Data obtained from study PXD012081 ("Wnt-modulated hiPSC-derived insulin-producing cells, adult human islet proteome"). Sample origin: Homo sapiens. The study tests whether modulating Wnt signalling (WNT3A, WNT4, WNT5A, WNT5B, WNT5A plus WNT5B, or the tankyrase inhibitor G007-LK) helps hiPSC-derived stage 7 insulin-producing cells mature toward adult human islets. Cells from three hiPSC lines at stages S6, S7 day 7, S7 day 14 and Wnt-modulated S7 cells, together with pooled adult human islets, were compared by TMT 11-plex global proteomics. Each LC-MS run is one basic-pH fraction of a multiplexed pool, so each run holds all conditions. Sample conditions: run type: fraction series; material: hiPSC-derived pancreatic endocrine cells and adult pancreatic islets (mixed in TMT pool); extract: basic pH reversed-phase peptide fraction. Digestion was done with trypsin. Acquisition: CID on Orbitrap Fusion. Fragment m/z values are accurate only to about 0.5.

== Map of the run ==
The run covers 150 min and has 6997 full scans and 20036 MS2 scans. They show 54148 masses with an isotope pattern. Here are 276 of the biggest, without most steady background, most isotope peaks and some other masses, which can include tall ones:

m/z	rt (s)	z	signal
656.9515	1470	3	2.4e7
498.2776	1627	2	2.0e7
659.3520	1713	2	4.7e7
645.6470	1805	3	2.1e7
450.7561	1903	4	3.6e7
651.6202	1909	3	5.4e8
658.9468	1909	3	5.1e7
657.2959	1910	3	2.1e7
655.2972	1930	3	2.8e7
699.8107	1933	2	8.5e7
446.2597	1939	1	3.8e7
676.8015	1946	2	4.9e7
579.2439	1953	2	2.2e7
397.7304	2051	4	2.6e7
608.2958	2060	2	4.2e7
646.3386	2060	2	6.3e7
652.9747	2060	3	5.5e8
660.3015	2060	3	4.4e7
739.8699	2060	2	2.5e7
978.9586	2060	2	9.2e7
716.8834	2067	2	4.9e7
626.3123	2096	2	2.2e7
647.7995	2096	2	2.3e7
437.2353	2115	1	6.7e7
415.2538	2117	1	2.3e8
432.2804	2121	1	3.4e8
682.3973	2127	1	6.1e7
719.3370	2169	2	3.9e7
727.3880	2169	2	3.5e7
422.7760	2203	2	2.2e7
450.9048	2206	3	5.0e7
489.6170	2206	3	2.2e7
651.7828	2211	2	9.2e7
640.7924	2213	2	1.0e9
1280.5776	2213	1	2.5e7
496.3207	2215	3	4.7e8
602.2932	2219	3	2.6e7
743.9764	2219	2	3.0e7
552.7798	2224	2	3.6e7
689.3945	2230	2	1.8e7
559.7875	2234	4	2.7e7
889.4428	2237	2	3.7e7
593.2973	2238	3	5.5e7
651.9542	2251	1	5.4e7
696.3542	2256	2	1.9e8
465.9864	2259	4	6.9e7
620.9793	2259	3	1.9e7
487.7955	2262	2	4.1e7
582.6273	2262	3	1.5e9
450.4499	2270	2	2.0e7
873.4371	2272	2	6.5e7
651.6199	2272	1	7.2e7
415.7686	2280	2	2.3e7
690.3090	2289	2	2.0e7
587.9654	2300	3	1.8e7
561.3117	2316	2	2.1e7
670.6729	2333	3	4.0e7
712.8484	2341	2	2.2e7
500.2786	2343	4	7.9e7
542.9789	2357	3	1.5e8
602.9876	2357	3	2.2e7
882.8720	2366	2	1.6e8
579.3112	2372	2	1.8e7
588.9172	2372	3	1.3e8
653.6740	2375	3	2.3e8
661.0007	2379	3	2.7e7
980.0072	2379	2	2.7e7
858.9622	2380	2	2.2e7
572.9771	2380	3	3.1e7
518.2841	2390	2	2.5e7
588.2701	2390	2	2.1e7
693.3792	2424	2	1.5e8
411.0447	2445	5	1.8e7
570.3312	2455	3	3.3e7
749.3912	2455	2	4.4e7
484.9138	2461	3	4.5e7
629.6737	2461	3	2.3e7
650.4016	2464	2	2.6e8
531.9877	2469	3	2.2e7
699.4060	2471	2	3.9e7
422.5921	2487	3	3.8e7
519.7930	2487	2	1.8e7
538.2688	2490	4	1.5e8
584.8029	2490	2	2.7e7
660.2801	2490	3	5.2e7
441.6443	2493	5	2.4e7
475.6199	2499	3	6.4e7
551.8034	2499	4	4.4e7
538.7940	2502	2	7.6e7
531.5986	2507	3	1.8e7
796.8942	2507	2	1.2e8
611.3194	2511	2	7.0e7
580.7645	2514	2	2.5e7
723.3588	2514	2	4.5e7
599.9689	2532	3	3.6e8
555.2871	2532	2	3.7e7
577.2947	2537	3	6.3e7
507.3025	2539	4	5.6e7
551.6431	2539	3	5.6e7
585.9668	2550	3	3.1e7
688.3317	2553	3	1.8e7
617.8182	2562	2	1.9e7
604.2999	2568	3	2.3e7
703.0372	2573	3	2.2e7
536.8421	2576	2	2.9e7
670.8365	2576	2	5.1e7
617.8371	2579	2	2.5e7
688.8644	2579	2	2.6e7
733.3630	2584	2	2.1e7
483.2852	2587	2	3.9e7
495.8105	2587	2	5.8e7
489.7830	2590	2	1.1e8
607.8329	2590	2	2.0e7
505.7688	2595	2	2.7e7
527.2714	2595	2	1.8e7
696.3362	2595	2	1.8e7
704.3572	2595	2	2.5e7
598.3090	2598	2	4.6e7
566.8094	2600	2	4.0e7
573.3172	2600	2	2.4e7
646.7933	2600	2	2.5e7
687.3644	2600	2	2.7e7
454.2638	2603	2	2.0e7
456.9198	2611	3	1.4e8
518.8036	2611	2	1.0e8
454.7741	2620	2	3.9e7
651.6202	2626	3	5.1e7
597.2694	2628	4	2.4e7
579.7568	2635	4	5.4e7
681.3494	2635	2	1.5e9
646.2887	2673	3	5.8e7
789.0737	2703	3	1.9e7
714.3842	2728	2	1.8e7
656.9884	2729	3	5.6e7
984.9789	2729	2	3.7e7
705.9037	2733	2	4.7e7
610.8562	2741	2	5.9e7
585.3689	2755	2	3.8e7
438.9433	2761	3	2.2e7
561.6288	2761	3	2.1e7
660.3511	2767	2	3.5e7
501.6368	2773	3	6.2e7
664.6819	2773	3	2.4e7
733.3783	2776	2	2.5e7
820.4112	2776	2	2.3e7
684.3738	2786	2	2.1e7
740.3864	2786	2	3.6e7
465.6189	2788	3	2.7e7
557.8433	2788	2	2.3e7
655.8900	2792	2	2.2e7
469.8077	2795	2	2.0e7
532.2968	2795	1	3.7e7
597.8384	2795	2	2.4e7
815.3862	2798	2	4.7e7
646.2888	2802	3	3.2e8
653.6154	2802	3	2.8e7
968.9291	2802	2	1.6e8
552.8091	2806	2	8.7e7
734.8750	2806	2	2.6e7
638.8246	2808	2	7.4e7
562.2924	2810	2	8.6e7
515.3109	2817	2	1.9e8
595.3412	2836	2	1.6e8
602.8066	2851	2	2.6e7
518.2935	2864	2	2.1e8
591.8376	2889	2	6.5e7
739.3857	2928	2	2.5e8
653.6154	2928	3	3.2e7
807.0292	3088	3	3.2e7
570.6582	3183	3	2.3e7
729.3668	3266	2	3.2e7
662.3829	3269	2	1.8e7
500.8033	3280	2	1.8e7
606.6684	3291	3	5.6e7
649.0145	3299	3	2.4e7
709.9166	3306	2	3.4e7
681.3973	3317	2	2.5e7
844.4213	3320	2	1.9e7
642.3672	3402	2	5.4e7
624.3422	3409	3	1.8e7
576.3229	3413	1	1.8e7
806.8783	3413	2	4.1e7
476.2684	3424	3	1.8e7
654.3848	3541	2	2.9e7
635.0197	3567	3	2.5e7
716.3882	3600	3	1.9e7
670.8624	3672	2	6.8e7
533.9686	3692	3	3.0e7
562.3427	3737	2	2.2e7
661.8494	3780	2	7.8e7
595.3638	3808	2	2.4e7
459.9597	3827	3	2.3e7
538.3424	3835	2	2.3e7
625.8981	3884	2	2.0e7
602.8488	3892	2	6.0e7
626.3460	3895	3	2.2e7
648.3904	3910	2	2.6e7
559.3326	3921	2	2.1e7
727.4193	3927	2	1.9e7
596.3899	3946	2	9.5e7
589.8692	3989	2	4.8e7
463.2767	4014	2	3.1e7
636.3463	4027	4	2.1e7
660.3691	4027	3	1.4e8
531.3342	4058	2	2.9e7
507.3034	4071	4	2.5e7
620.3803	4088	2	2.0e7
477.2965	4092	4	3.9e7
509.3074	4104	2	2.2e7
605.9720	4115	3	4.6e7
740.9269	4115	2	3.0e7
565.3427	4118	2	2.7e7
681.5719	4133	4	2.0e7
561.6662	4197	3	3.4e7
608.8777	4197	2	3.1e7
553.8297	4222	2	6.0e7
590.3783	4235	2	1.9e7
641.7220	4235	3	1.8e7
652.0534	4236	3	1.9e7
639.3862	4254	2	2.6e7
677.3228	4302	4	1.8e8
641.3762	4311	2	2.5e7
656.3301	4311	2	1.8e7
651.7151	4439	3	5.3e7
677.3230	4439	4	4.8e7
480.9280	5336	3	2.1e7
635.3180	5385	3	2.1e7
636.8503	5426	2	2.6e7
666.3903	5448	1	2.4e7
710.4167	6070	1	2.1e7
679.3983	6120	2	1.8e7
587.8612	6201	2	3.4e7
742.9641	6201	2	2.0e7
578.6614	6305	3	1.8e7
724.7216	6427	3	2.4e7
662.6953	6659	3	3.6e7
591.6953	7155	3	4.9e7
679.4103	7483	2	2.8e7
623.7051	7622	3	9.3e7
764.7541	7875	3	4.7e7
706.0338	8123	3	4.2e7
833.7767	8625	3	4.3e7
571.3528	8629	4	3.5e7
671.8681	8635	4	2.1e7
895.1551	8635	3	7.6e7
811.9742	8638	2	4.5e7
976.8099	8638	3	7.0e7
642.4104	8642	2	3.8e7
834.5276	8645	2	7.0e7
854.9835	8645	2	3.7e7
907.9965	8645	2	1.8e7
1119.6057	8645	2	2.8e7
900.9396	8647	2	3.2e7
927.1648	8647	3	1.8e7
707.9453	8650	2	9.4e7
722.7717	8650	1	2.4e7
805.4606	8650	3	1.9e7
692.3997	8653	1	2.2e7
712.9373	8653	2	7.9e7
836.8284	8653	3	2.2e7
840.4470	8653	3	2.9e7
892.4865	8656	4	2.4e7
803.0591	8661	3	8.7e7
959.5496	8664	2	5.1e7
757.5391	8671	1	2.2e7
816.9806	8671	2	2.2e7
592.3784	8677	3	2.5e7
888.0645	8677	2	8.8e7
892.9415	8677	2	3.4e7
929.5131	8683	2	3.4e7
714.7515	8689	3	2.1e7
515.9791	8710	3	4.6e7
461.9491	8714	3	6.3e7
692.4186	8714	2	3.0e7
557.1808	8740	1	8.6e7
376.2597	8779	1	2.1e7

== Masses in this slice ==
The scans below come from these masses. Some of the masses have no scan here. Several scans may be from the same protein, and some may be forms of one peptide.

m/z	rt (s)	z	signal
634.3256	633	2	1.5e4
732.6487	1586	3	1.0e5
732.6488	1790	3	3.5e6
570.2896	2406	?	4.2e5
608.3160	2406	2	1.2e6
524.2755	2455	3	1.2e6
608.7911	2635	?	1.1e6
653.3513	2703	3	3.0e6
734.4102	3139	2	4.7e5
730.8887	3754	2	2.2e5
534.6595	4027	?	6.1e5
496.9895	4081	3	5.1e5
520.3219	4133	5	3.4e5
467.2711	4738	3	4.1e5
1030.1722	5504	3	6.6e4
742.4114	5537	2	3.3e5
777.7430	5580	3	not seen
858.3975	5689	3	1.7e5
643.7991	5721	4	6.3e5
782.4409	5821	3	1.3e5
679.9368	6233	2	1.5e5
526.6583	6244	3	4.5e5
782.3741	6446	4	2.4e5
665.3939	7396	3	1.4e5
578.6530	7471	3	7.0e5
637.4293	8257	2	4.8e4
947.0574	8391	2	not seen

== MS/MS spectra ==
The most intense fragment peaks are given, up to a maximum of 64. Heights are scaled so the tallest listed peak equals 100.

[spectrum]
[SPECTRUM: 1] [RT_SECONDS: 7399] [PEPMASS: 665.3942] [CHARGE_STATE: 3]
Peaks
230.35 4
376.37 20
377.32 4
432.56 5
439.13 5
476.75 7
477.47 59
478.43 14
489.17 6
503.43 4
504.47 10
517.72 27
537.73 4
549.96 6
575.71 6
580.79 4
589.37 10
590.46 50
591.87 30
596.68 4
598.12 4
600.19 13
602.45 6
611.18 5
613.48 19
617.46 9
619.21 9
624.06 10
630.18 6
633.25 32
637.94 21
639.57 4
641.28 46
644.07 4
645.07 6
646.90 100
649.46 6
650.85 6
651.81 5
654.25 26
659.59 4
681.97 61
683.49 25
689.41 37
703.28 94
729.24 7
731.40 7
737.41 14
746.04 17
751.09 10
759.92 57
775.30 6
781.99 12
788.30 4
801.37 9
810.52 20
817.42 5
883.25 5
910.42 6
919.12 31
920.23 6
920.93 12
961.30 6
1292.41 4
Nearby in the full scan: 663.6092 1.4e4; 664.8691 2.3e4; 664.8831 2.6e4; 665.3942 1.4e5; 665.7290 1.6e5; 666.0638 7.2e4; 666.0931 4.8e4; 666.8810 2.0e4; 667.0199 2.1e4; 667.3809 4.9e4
Best candidate: (+229.16)-LREYLEGSNLITK(+229.16)
Estimated confidence: 0.99
From: SLIT-ROBO Rho GTPase-activating protein 1 (SRGAP1, Q7Z6B7)
Peak assignments: 703.28: b(10)^2 or y(4); 477.47: y(2); 759.92: b(11)^2; 590.46: y(3); 517.72: b(6)^2; 376.37: y(1); 478.43: y(2) 13C; 589.37: b(8)^2; 801.37: b(12)-H2O^2 or b(12)-NH3^2; 602.45: y(9)^2; 659.59: prec-H2O^3; 377.32: y(1) 13C

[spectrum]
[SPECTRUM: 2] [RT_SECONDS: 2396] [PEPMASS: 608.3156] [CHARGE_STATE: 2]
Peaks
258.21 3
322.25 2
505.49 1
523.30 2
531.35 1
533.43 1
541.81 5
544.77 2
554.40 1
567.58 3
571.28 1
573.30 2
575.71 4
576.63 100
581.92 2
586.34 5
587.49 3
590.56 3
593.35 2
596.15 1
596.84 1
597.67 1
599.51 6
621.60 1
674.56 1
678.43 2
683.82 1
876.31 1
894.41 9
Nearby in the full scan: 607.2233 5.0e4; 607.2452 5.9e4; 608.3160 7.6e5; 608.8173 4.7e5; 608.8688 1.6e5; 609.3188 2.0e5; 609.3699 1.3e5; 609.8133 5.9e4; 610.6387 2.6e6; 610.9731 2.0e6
Best candidate: (+229.16)-TTVFSEM(+15.99)R
Estimated confidence: 0.90
From: Proto-oncogene Wnt-1 (WNT1, P04628)
Peak assignments: 894.41: b(6); 599.51: prec-H2O^2

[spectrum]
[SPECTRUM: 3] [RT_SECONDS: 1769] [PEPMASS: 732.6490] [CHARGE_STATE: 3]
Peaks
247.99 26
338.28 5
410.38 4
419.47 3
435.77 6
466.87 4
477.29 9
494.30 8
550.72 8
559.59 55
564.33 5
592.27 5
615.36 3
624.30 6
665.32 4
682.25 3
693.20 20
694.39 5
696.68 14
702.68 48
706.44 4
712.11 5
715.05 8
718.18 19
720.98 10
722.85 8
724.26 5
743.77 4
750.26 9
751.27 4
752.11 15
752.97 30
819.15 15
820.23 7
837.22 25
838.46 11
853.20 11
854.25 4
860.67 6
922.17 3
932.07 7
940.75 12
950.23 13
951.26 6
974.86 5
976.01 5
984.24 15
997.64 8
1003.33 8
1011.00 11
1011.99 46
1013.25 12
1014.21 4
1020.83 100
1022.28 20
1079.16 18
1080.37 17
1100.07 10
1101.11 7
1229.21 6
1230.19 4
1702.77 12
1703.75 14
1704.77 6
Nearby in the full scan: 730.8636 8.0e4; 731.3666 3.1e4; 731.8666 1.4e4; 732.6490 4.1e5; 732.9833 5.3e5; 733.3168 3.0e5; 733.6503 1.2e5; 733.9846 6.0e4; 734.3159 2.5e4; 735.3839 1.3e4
Best candidate: (+229.16)-SC(+57.02)SEGSIESC(+57.02)TC(+57.02)DYRR
Estimated confidence: 0.99
From: Proto-oncogene Wnt-1 (WNT1, P04628)
Peak assignments: 559.59: y(8)^2; 247.99: y(3)^2; 837.22: b(6); 693.20: b(4); 1079.16: b(8); 819.15: b(6)-H2O; 752.11: y(12)^2 or y(5)-NH3; 1703.75: b(13) 13C; 950.23: b(7); 940.75: y(15)^2; 1013.25: y(7)-NH3; 1702.77: b(13); 853.20: y(6)-NH3; 750.26: b(5); 550.72: y(8)-NH3^2 or y(8)-H2O^2; 715.05: y(11)-H2O^2 or y(11)-NH3^2; 494.30: y(3); 820.23: b(6)-H2O 13C; 435.77: y(6)^2; 951.26: b(7) 13C; 694.39: b(4) 13C; 564.33: b(3); 592.27: y(4)-NH3; 854.25: y(6)-NH3 13C; 1014.21: y(7)-NH3 13C

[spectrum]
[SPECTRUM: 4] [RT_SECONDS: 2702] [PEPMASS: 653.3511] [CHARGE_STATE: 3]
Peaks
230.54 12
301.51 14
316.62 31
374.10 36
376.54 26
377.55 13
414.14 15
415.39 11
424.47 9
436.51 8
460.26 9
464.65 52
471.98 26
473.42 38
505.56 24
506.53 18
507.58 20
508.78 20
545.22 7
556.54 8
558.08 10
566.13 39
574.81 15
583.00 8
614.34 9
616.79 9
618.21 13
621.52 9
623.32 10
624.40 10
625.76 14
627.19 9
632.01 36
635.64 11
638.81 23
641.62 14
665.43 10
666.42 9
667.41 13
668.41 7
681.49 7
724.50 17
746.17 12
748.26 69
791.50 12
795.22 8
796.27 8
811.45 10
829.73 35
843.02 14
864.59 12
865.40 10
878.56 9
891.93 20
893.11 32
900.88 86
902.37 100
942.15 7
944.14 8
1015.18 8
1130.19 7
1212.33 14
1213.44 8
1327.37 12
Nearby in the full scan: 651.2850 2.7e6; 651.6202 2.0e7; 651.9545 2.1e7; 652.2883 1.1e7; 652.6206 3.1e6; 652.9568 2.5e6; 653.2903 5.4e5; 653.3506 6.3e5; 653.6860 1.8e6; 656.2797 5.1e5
Best candidate: (+229.16)-AYPYSQTGDDK(+229.16)VR
Estimated confidence: 0.99
From: CCAAT/enhancer-binding protein zeta (CEBPZ, Q03701)
Peak assignments: 748.26: y(11)^2; 464.65: b(2); 374.10: y(4)^2; 829.73: y(12)^2; 316.62: y(3)^2; 724.50: b(4); 574.81: y(8)^2; 301.51: b(1); 843.02: b(11)^2; 618.21: y(9)^2; 811.45: b(5); 460.26: y(6)^2; 436.51: a(2)

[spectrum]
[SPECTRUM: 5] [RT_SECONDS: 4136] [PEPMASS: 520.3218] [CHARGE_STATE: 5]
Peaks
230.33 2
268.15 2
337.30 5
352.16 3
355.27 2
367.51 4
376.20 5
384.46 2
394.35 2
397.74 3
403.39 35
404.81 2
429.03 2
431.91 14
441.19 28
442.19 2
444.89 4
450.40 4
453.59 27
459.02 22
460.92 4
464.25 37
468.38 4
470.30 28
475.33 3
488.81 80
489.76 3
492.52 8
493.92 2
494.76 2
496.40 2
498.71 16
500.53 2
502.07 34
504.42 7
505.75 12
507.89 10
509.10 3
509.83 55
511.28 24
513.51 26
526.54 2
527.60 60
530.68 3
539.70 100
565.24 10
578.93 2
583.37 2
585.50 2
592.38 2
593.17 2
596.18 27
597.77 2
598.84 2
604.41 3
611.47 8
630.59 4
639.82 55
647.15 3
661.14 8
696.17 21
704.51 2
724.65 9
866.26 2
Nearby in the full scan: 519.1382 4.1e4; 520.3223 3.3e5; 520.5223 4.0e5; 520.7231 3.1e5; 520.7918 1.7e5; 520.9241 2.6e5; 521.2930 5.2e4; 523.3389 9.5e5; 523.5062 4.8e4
Best candidate: (+229.16)-IK(+229.16)SEHPGLSIGDTAK(+229.16)K(+229.16)
Estimated confidence: 0.99
From: High mobility group protein B2 (HMGB2, P26583)
Peak assignments: 539.70: y(6)^2; 527.60: b(5)^2; 639.82: y(8)^2; 464.25: y(9)^3 or b(9)-H2O^3; 441.19: b(8)^3; 470.30: b(9)^3; 453.59: y(4)^2; 596.18: y(7)^2; 459.02: b(4)^2; 696.17: y(9)^2; 565.24: b(12)^3; 507.89: b(10)^3; 724.65: y(10)^2; 661.14: b(8)^2; 376.20: y(1); 367.51: y(2)^2; 704.51: b(9)^2

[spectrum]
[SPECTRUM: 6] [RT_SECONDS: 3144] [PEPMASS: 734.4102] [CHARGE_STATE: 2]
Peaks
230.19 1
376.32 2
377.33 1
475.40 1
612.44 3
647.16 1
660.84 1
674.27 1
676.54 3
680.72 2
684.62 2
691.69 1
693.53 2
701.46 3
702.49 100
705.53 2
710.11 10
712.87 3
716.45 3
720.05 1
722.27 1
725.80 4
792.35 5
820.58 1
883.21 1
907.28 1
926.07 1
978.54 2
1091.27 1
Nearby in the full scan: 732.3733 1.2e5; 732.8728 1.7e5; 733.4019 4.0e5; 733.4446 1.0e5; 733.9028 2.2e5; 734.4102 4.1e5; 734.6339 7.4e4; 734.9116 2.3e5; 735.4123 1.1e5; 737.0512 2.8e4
Best candidate: (+229.16)-M(+15.99)IADTSEVK(+229.16)
Estimated confidence: 0.90
From: Protein mab-21-like 2 (MAB21L2, Q9Y586)
Peak assignments: 792.35: y(5); 676.54: b(4); 376.32: y(1); 475.40: y(2)

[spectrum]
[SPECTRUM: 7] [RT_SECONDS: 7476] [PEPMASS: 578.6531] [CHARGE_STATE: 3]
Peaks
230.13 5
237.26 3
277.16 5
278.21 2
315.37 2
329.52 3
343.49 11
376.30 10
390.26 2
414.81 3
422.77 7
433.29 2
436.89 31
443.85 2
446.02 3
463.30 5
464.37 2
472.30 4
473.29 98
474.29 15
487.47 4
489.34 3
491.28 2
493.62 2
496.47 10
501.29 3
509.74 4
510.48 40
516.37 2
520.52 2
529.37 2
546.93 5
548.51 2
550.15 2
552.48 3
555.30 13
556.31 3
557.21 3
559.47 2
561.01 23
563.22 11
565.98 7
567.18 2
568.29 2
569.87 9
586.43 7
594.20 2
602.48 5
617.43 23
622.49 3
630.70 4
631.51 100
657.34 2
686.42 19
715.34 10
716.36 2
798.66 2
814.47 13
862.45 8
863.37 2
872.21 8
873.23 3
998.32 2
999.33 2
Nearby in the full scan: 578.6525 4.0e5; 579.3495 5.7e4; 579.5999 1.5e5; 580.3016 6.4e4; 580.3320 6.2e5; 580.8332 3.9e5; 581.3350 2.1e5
Best candidate: (+229.16)-TSHMWFEIPK(+229.16)
Estimated confidence: 0.99
From: Sedoheptulokinase (SHPK, Q9UHJ6)
Peak assignments: 631.51: b(8)^2; 473.29: y(2); 510.48: b(6)^2; 436.89: b(5)^2; 686.42: b(4); 474.29: y(2) 13C; 555.30: b(3); 343.49: b(4)^2; 715.34: y(4); 376.30: y(1); 862.45: y(5); 586.43: y(3); 556.31: b(3) 13C; 237.26: y(2)^2; 716.36: y(4) 13C; 863.37: y(5) 13C

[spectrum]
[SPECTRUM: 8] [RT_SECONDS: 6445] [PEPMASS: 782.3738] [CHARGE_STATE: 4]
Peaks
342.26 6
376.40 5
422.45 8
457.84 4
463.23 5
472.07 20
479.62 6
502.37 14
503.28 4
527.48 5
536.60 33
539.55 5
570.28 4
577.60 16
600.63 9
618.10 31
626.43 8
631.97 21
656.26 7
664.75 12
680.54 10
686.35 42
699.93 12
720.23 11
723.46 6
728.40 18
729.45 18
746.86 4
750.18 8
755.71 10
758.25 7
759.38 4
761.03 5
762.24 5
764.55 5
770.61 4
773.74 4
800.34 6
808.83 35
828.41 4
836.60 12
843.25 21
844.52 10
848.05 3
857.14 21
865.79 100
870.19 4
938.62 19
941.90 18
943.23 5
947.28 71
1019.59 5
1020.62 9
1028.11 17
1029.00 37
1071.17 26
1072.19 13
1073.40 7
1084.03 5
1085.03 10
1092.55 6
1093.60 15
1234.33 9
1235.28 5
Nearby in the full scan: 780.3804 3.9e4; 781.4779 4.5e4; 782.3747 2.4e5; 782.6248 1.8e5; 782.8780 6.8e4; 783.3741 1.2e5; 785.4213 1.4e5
Best candidate: (+229.16)-NASPEDVEYYNC(+57.02)QQELTDDLHK(+229.16)
Estimated confidence: 0.99
From: Chromodomain-helicase-DNA-binding protein 1 (CHD1, O14646)
Peak assignments: 865.79: y(12)^2; 947.28: y(13)^2; 686.35: y(14)^3; 808.83: y(11)^2; 843.25: b(6); 631.97: y(13)^3; 728.40: b(5); 577.60: y(12)^3; 502.37: b(3); 836.60: b(12)^2; 600.63: y(8)^2; 1234.33: b(9); 626.43: y(3); 1235.28: b(9) 13C; 376.40: y(1); 503.28: b(3) 13C

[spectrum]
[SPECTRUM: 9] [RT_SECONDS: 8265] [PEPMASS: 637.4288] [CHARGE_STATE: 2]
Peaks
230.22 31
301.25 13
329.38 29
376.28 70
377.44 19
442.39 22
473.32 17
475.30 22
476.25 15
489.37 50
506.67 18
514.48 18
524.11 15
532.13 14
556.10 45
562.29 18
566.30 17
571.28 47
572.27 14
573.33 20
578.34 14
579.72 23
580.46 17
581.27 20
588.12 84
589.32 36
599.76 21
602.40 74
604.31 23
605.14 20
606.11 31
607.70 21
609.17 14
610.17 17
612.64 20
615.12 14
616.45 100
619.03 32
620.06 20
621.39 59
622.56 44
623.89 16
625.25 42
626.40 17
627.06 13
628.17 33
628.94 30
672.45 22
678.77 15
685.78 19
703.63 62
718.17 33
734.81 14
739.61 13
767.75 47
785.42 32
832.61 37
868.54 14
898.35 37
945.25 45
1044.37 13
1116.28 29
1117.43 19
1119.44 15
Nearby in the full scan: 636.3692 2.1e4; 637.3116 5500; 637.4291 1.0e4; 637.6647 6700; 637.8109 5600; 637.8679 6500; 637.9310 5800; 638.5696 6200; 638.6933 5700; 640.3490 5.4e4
Best candidate: (+229.16)-VLETILK(+229.16)
Estimated confidence: 0.99
From: Ectopic P granules protein 5 homolog (EPG5, Q9HCE0)
Peak assignments: 602.40: y(3); 376.28: y(1); 703.63: y(4); 489.37: y(2); 571.28: b(3); 832.61: y(5); 628.17: prec-H2O^2; 785.42: b(5); 329.38: b(1); 672.45: b(4); 442.39: b(2); 377.44: y(1) 13C; 473.32: y(6)^2; 572.27: b(3) 13C; 301.25: a(1)

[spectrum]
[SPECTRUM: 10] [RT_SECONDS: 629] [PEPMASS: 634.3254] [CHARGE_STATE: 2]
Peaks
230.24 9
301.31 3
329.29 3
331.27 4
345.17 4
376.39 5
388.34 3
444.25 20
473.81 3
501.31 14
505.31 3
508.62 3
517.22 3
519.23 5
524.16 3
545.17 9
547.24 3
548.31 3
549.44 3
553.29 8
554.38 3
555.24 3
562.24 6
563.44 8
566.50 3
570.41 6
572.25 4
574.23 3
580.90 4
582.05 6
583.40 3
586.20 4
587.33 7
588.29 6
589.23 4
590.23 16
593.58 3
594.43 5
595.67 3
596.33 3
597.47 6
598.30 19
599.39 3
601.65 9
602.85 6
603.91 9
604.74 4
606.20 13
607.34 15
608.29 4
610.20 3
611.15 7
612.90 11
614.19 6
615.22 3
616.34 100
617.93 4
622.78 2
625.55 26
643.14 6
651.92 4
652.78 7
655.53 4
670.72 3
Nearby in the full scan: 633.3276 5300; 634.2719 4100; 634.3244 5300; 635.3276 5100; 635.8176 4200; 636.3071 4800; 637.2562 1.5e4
Best candidate: (+229.16)-M(+15.99)QM(+15.99)DGLRR
Estimated confidence: 0.35
Competing matches: another sequence or form (0.65)
From: Solute carrier family 25 member 45 (SLC25A45, Q8N413), if the peptide is right
Peak assignments: 616.34: y(5); 625.55: prec-H2O^2; 444.25: y(3); 598.30: y(5)-H2O; 501.31: y(4); 331.27: y(2); 505.31: b(2)

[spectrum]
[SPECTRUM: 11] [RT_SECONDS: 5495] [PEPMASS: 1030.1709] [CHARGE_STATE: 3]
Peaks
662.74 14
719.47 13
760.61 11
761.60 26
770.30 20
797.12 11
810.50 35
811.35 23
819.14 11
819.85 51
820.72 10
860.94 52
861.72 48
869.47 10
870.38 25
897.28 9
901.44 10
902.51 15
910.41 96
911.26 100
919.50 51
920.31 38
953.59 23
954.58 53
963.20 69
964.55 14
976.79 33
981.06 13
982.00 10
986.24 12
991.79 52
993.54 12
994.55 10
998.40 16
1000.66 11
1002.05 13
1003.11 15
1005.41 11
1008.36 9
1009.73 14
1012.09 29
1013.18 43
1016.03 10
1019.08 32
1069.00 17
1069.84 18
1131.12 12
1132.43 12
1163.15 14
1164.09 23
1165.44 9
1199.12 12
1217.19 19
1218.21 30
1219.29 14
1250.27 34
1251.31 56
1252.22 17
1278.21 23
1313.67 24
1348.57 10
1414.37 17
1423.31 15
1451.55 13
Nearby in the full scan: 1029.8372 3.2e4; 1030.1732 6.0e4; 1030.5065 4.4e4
Best candidate: unknown

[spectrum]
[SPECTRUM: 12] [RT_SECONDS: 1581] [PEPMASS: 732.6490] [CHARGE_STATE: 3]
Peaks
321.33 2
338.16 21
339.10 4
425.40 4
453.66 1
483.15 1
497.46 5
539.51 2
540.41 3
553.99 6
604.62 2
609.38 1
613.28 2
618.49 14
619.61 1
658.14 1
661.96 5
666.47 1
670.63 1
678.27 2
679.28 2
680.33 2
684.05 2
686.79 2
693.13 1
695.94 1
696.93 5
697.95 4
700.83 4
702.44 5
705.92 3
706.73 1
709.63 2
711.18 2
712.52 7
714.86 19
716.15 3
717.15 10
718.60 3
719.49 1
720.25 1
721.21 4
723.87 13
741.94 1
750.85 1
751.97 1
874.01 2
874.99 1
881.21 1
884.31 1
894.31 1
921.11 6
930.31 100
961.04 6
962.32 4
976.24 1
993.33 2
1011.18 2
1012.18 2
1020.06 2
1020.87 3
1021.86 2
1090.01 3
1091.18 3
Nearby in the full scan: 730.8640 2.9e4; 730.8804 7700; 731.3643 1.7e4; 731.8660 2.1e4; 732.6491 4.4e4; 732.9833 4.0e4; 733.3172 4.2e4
Best candidate: (+229.16)-RSC(+57.02)SEGSIESC(+57.02)TC(+57.02)DYR
Estimated confidence: 0.99
From: Proto-oncogene Wnt-1 (WNT1, P04628)
Peak assignments: 930.31: b(14)^2; 338.16: y(2); 618.49: b(9)^2; 961.04: y(7); 1090.01: y(8); 1091.18: y(8) 13C; 993.33: b(7)

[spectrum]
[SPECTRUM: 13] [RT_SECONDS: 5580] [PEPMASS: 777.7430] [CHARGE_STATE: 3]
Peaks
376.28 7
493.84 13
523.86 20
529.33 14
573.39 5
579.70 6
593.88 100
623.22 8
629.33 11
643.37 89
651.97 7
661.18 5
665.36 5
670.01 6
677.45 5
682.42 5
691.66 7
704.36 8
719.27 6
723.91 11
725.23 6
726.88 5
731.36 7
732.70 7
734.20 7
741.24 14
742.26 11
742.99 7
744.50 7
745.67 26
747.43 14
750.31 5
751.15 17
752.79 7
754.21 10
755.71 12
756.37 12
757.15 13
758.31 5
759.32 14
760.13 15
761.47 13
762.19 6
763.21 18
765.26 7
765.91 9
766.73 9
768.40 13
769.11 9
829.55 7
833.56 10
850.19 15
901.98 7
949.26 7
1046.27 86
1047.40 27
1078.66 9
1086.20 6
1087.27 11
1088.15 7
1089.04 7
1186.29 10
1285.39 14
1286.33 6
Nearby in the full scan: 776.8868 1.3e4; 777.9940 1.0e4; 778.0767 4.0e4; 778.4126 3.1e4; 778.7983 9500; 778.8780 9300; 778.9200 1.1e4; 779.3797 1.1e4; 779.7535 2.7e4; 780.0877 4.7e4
Best candidate: (+229.16)-REAAEAEAEVPVVQYVGER
Estimated confidence: 0.99
From: RCC1-like G exchanging factor-like protein (RCC1L, Q96I51)
Peak assignments: 593.88: b(9)^2; 643.37: b(10)^2; 1046.27: y(9); 1047.40: y(9) 13C; 523.86: y(9)^2; 751.15: y(6); 850.19: y(7); 529.33: b(8)^2; 1285.39: b(10); 741.24: b(12)^2; 493.84: b(7)^2; 1186.29: b(9); 769.11: b(5)-NH3; 1078.66: b(18)^2; 623.22: y(5); 691.66: b(11)^2; 734.20: y(6)-NH3; 949.26: y(8); 1286.33: b(10) 13C; 573.39: y(10)^2

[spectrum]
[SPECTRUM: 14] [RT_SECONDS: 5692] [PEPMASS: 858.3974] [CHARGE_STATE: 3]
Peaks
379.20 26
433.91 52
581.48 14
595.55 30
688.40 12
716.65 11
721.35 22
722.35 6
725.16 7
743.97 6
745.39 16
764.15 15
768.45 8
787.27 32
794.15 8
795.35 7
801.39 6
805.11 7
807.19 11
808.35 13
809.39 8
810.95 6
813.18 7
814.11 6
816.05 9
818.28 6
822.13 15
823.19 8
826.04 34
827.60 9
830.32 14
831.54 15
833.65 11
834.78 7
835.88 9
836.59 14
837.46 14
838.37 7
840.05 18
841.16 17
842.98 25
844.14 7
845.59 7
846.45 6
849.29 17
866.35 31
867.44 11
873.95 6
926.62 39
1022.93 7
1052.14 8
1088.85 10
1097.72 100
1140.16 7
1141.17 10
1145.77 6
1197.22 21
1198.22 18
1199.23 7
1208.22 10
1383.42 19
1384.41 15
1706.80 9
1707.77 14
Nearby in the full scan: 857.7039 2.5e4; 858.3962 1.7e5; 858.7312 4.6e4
Best candidate: (+229.16)-RGPGGPDWHWGGC(+57.02)SDNIDFGR selected as M+1
Estimated confidence: 0.99
From: Proto-oncogene Wnt-1 (WNT1, P04628)
Peak assignments: 1097.72: b(18)^2; 433.91: b(7)^2; 926.62: b(15)^2; 866.35: b(7); 595.55: b(9)^2; 379.20: y(3); 721.35: y(6); 1197.22: y(11); 1383.42: y(12); 1198.22: y(11) 13C; 849.29: b(7)-NH3; 745.39: b(12)^2; 1384.41: y(12) 13C; 688.40: b(10)^2; 716.65: b(11)^2; 867.44: b(7) 13C; 1088.85: b(18)-NH3^2 or b(18)-H2O^2; 1706.80: y(14); 722.35: y(6) 13C; 818.28: y(7)-H2O

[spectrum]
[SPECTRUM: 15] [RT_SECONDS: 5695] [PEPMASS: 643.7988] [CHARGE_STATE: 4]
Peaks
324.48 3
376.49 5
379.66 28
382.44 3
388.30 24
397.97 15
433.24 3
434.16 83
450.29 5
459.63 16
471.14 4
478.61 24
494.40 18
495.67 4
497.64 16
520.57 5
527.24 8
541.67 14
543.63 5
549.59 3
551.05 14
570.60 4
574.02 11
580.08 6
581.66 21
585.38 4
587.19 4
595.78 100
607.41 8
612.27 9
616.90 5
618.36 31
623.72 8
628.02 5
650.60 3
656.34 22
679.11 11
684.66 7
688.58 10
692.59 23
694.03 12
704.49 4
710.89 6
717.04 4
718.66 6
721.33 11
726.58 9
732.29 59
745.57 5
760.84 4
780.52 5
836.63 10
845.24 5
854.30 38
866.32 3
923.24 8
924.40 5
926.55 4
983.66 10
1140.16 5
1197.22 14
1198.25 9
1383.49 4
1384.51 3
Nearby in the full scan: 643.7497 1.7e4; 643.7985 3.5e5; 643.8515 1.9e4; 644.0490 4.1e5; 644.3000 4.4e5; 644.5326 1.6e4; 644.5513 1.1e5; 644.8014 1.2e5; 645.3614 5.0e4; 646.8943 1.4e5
Best candidate: (+229.16)-RGPGGPDWHWGGC(+57.02)SDNIDFGR
Estimated confidence: 0.99
From: Proto-oncogene Wnt-1 (WNT1, P04628)
Peak assignments: 595.78: b(9)^2; 434.16: b(7)^2; 732.29: b(18)^3; 854.30: y(14)^2; 618.36: b(15)^3; 478.61: b(11)^3; 692.59: y(12)^2; 656.34: b(16)^3; 494.40: y(4); 459.63: b(10)^3; 497.64: b(12)^3; 551.05: b(13)^3; 694.03: b(17)^3; 721.33: y(6); 688.58: b(10)^2; 836.63: y(7); 983.66: b(16)^2; 527.24: b(8)^2; 607.41: y(5); 745.57: b(12)^2; 376.49: b(6)^2; 926.55: b(15)^2; 704.49: y(6)-NH3; 717.04: b(11)^2

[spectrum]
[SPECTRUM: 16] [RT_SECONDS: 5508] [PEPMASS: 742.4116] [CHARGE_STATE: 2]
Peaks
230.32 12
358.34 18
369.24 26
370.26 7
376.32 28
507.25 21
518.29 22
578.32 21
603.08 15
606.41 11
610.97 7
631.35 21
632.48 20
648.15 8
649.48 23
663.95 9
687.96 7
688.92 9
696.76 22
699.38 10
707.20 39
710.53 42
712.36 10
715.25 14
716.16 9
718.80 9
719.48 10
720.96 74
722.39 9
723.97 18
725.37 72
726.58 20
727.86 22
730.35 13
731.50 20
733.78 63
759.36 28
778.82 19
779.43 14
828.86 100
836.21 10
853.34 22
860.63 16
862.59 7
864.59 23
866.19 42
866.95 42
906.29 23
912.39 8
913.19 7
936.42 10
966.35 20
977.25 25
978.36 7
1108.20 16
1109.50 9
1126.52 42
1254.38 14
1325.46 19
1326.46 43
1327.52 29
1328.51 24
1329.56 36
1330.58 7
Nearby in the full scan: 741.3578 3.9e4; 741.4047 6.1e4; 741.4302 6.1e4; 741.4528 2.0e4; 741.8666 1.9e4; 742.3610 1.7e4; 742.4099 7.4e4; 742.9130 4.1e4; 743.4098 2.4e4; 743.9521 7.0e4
Best candidate: (+229.16)-QC(+57.02)LQFAMK(+229.16)
Estimated confidence: 0.99
From: Methyl-CpG-binding domain protein 1 (MBD1, Q9UIS9)
Peak assignments: 725.37: y(4); 733.78: prec-H2O^2; 1126.52: y(7); 376.32: y(1); 759.36: b(4); 906.29: b(5); 518.29: b(2); 853.34: y(5); 578.32: y(3); 631.35: b(3); 507.25: y(2); 966.35: y(6); 358.34: b(1) or y(1)-H2O; 1109.50: y(7)-NH3

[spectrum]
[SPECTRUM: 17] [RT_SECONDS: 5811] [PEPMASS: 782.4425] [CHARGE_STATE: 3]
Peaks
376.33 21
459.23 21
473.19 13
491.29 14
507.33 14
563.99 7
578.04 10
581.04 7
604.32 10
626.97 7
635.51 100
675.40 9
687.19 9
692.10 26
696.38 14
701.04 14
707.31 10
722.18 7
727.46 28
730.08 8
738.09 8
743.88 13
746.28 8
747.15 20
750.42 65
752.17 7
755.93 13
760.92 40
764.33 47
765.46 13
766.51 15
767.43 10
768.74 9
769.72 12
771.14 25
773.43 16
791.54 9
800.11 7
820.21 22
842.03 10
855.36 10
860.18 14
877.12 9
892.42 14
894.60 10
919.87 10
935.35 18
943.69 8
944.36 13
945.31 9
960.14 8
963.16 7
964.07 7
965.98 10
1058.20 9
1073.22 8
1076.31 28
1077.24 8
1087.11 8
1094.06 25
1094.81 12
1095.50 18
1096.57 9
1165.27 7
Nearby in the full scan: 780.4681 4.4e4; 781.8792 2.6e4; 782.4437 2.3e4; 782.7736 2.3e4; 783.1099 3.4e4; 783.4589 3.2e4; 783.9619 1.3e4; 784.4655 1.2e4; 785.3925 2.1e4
Best candidate: (+229.16)-NDQK(+229.16)PLDLAQGAEMK(+229.16)
Estimated confidence: 0.99
From: Oxysterol-binding protein-related protein 1 (OSBPL1A, Q9BXW6)
Peak assignments: 635.51: b(7)^2; 764.33: y(5); 727.46: b(9)^2; 692.10: b(8)^2; 820.21: b(11)^2; 459.23: b(2); 376.33: y(1); 892.42: y(6); 507.33: y(2); 765.46: y(5) 13C; 944.36: y(13)^2 or b(4); 707.31: y(4); 919.87: b(13)^2; 855.36: b(12)^2; 578.04: b(6)^2; 791.54: b(10)^2; 746.28: y(5)-H2O

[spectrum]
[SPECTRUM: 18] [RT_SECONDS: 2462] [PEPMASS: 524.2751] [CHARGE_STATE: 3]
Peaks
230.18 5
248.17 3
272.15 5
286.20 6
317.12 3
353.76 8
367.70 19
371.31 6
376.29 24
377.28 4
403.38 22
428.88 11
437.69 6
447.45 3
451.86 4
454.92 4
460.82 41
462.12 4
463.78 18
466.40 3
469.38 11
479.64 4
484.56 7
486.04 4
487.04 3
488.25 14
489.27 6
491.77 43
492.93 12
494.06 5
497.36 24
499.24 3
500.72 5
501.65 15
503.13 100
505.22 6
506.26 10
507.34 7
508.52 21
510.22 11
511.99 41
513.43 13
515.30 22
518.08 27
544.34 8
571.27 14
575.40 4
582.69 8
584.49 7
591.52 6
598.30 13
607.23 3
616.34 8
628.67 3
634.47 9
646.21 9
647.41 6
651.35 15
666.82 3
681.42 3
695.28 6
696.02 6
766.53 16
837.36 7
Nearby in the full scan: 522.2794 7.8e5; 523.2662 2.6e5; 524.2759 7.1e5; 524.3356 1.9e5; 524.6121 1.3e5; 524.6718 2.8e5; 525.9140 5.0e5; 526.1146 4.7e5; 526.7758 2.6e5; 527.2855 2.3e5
Best candidate: (+229.16)-M(+15.99)GHYADQFK(+229.16)
Estimated confidence: 0.99
From: Pancreatic lipase-related protein 2 (PNLIPRP2, P54317)
Peak assignments: 491.77: y(6)-H2O^2; 460.82: b(6)^2; 376.29: y(1); 403.38: b(5)^2; 367.70: b(4)^2; 766.53: y(4); 651.35: y(3); 571.27: b(3); 598.30: b(8)^2 or y(8)^2; 506.26: y(2)-NH3; 634.47: y(3)-NH3; 837.36: y(5)

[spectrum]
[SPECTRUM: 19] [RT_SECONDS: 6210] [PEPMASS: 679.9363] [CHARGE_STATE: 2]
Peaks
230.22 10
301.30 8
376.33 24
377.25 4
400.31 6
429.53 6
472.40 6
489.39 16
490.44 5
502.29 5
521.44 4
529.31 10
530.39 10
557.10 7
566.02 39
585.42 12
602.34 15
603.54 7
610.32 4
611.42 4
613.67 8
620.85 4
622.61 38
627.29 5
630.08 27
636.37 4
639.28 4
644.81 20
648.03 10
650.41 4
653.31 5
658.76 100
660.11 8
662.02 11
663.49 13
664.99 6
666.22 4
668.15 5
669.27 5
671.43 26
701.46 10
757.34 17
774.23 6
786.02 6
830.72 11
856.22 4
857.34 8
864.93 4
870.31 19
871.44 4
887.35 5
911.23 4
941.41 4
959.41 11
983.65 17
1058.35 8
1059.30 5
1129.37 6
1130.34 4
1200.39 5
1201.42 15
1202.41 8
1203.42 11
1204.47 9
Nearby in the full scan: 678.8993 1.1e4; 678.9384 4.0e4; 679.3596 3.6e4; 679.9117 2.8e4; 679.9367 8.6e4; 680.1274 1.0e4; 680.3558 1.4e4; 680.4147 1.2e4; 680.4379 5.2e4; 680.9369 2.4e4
Best candidate: (+229.16)-AVEEVILK(+229.16)
Estimated confidence: 0.99
From: Transcription termination factor 1 (TTF1, Q15361)
Peak assignments: 376.33: y(1); 870.31: b(6); 983.65: b(7); 757.34: b(5); 489.39: y(2); 602.34: y(3); 585.42: y(3)-NH3; 830.72: y(5); 959.41: y(6); 529.31: b(3); 701.46: y(4); 301.30: b(1); 603.54: y(3) 13C; 400.31: b(2); 472.40: y(2)-NH3; 490.44: y(2) 13C; 377.25: y(1) 13C; 871.44: b(6) 13C

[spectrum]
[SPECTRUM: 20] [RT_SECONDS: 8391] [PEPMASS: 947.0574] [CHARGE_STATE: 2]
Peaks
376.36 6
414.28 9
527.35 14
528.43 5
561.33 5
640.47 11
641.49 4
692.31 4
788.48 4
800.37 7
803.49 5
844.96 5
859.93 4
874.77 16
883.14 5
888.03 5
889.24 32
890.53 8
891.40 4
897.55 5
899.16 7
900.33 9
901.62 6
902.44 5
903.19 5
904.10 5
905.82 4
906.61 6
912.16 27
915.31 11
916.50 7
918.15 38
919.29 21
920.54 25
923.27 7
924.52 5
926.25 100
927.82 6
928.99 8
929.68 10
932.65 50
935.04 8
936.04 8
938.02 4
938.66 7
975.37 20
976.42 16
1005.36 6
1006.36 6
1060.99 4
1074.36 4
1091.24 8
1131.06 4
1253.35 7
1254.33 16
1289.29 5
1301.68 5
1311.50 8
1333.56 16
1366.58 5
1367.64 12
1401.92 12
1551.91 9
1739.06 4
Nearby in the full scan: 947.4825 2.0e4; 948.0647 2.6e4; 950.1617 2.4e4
Best candidate: (+229.16)-IAIIYDSPVTNTK(+229.16)
Estimated confidence: 0.99
From: Acyl-CoA synthetase short-chain family member 3, mitochondrial (ACSS3, Q9H6R3)
Peak assignments: 975.37: y(7); 527.35: b(3); 640.47: b(4); 414.28: b(2); 890.53: a(6); 376.36: y(1); 803.49: b(5); 528.43: b(3) 13C; 1366.58: y(10); 938.02: prec-H2O^2; 692.31: y(4); 641.49: b(4) 13C

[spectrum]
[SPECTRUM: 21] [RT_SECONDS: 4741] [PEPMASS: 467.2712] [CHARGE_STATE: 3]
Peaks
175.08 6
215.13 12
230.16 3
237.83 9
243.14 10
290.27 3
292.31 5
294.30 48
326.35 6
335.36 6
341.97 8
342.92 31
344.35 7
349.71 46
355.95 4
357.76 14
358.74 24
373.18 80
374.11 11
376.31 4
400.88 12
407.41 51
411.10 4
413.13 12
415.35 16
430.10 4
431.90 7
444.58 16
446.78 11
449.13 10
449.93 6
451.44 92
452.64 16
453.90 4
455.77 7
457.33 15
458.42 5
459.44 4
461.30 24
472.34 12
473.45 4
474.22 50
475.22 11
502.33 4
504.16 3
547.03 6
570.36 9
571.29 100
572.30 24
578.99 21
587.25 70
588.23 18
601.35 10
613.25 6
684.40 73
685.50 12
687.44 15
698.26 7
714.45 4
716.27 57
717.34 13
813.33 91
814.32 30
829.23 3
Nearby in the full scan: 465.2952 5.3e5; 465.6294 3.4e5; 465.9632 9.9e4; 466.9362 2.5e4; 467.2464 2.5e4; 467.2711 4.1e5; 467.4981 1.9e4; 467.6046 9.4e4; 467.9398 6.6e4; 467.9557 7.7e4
Best candidate: unidentified

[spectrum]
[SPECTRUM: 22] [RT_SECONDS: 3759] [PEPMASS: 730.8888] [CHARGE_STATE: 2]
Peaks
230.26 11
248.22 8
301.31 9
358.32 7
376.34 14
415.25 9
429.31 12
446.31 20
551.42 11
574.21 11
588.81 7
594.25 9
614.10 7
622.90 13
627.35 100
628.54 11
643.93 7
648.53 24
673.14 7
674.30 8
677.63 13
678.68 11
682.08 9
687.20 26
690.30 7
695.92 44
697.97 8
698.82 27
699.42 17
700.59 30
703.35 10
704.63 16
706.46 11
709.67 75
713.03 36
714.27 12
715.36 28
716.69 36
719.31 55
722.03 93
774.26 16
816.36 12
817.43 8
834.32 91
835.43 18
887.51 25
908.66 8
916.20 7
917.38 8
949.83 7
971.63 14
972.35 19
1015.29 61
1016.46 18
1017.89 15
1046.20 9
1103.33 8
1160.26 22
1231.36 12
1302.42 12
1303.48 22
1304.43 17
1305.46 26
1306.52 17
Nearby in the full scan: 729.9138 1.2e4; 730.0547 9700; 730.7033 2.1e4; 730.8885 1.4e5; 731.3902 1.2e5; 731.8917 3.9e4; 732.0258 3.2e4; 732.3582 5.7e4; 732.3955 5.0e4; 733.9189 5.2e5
Best candidate: (+229.16)-AGGPDFLQPSSR
Estimated confidence: 0.99
From: Isoform 2 of Golgi-associated kinase 1B (GASK1B, Q6UWH4-2) (or a close relative)
Peak assignments: 627.35: b(5); 722.03: prec-H2O^2; 834.32: y(7); 1015.29: b(8); 687.20: y(6); 887.51: b(7); 1160.26: y(11); 446.31: y(4); 835.43: y(7) 13C; 1016.46: b(8) 13C; 774.26: b(6); 816.36: y(7)-H2O; 628.54: b(5) 13C; 574.21: y(5); 1046.20: y(9); 301.31: b(1); 415.25: b(3); 1103.33: y(10); 358.32: b(2)

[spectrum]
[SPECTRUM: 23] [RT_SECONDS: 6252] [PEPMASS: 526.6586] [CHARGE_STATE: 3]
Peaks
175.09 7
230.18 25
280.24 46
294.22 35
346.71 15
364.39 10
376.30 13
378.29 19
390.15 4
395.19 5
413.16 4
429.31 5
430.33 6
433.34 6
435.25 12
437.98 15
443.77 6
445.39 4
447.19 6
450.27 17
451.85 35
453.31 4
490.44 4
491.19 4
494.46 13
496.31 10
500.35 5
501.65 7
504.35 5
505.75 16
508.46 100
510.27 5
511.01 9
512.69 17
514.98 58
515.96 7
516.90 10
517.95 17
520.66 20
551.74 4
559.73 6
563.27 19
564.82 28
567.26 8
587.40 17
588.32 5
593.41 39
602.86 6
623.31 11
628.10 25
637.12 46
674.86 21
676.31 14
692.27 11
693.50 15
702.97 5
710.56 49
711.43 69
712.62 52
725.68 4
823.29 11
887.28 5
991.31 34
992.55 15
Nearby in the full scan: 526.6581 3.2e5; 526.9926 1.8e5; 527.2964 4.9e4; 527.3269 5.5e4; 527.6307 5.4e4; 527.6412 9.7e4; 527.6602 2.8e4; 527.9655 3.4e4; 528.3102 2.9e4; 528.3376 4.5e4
Best candidate: (+229.16)-K(+229.16)PAFILGSMR
Estimated confidence: 0.99
From: 85/88 kDa calcium-independent phospholipase A2 (PLA2G6, O60733)
Peak assignments: 508.46: b(5)^2; 637.12: b(8)^2; 593.41: b(7)^2; 451.85: b(4)^2; 294.22: b(1)^2; 991.31: y(9); 564.82: b(6)^2; 628.10: b(8)-H2O^2; 520.66: prec-H2O^3; 563.27: y(5); 378.29: b(3)^2; 450.27: y(4); 587.40: b(1); 693.50: b(9)-H2O^2; 676.31: y(6); 823.29: y(7); 496.31: y(9)^2; 175.09: y(1); 588.32: b(1) 13C

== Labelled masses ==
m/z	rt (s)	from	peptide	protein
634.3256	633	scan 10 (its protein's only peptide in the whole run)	(+229.16)-M(+15.99)QM(+15.99)DGLRR (only a guess)	SLC25A45, if the peptide is right (rests on one peptide)
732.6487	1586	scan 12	(+229.16)-RSC(+57.02)SEGSIESC(+57.02)TC(+57.02)DYR	WNT1
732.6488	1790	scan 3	(+229.16)-SC(+57.02)SEGSIESC(+57.02)TC(+57.02)DYRR	WNT1
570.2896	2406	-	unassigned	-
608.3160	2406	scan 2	(+229.16)-TTVFSEM(+15.99)R	WNT1
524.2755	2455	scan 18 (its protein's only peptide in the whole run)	(+229.16)-M(+15.99)GHYADQFK(+229.16)	PNLIPRP2 (rests on one peptide)
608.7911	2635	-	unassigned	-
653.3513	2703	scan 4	(+229.16)-AYPYSQTGDDK(+229.16)VR	CEBPZ
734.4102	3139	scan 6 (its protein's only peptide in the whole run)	(+229.16)-M(+15.99)IADTSEVK(+229.16)	MAB21L2 (rests on one peptide)
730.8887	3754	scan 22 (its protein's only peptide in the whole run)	(+229.16)-AGGPDFLQPSSR	GASK1B (or a close relative) (rests on one peptide)
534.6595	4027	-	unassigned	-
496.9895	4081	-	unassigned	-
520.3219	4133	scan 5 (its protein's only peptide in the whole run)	(+229.16)-IK(+229.16)SEHPGLSIGDTAK(+229.16)K(+229.16)	HMGB2 (rests on one peptide)
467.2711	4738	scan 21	unassigned	-
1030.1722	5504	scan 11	unassigned	-
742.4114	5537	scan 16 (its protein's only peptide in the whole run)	(+229.16)-QC(+57.02)LQFAMK(+229.16)	MBD1 (rests on one peptide)
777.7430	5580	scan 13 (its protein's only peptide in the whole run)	(+229.16)-REAAEAEAEVPVVQYVGER	RCC1L (rests on one peptide)
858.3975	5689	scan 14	(+229.16)-RGPGGPDWHWGGC(+57.02)SDNIDFGR selected as M+1	WNT1
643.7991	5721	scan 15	(+229.16)-RGPGGPDWHWGGC(+57.02)SDNIDFGR	WNT1
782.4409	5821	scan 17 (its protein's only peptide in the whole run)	(+229.16)-NDQK(+229.16)PLDLAQGAEMK(+229.16)	OSBPL1A (rests on one peptide)
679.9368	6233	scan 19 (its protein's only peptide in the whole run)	(+229.16)-AVEEVILK(+229.16)	TTF1 (rests on one peptide)
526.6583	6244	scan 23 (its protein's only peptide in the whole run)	(+229.16)-K(+229.16)PAFILGSMR	PLA2G6 (rests on one peptide)
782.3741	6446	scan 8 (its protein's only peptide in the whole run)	(+229.16)-NASPEDVEYYNC(+57.02)QQELTDDLHK(+229.16)	CHD1 (rests on one peptide)
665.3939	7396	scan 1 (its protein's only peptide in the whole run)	(+229.16)-LREYLEGSNLITK(+229.16)	SRGAP1 (rests on one peptide)
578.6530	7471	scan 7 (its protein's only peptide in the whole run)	(+229.16)-TSHMWFEIPK(+229.16)	SHPK (rests on one peptide)
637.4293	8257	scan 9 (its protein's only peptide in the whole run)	(+229.16)-VLETILK(+229.16)	EPG5 (rests on one peptide)
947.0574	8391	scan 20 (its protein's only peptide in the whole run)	(+229.16)-IAIIYDSPVTNTK(+229.16)	ACSS3 (rests on one peptide)

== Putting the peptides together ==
- Scans 2, 3, 12, 14 and 15: 4 peptides of Proto-oncogene Wnt-1 (WNT1, P04628). These scans cover residues 141-178 and 208-215 of its 370 residues.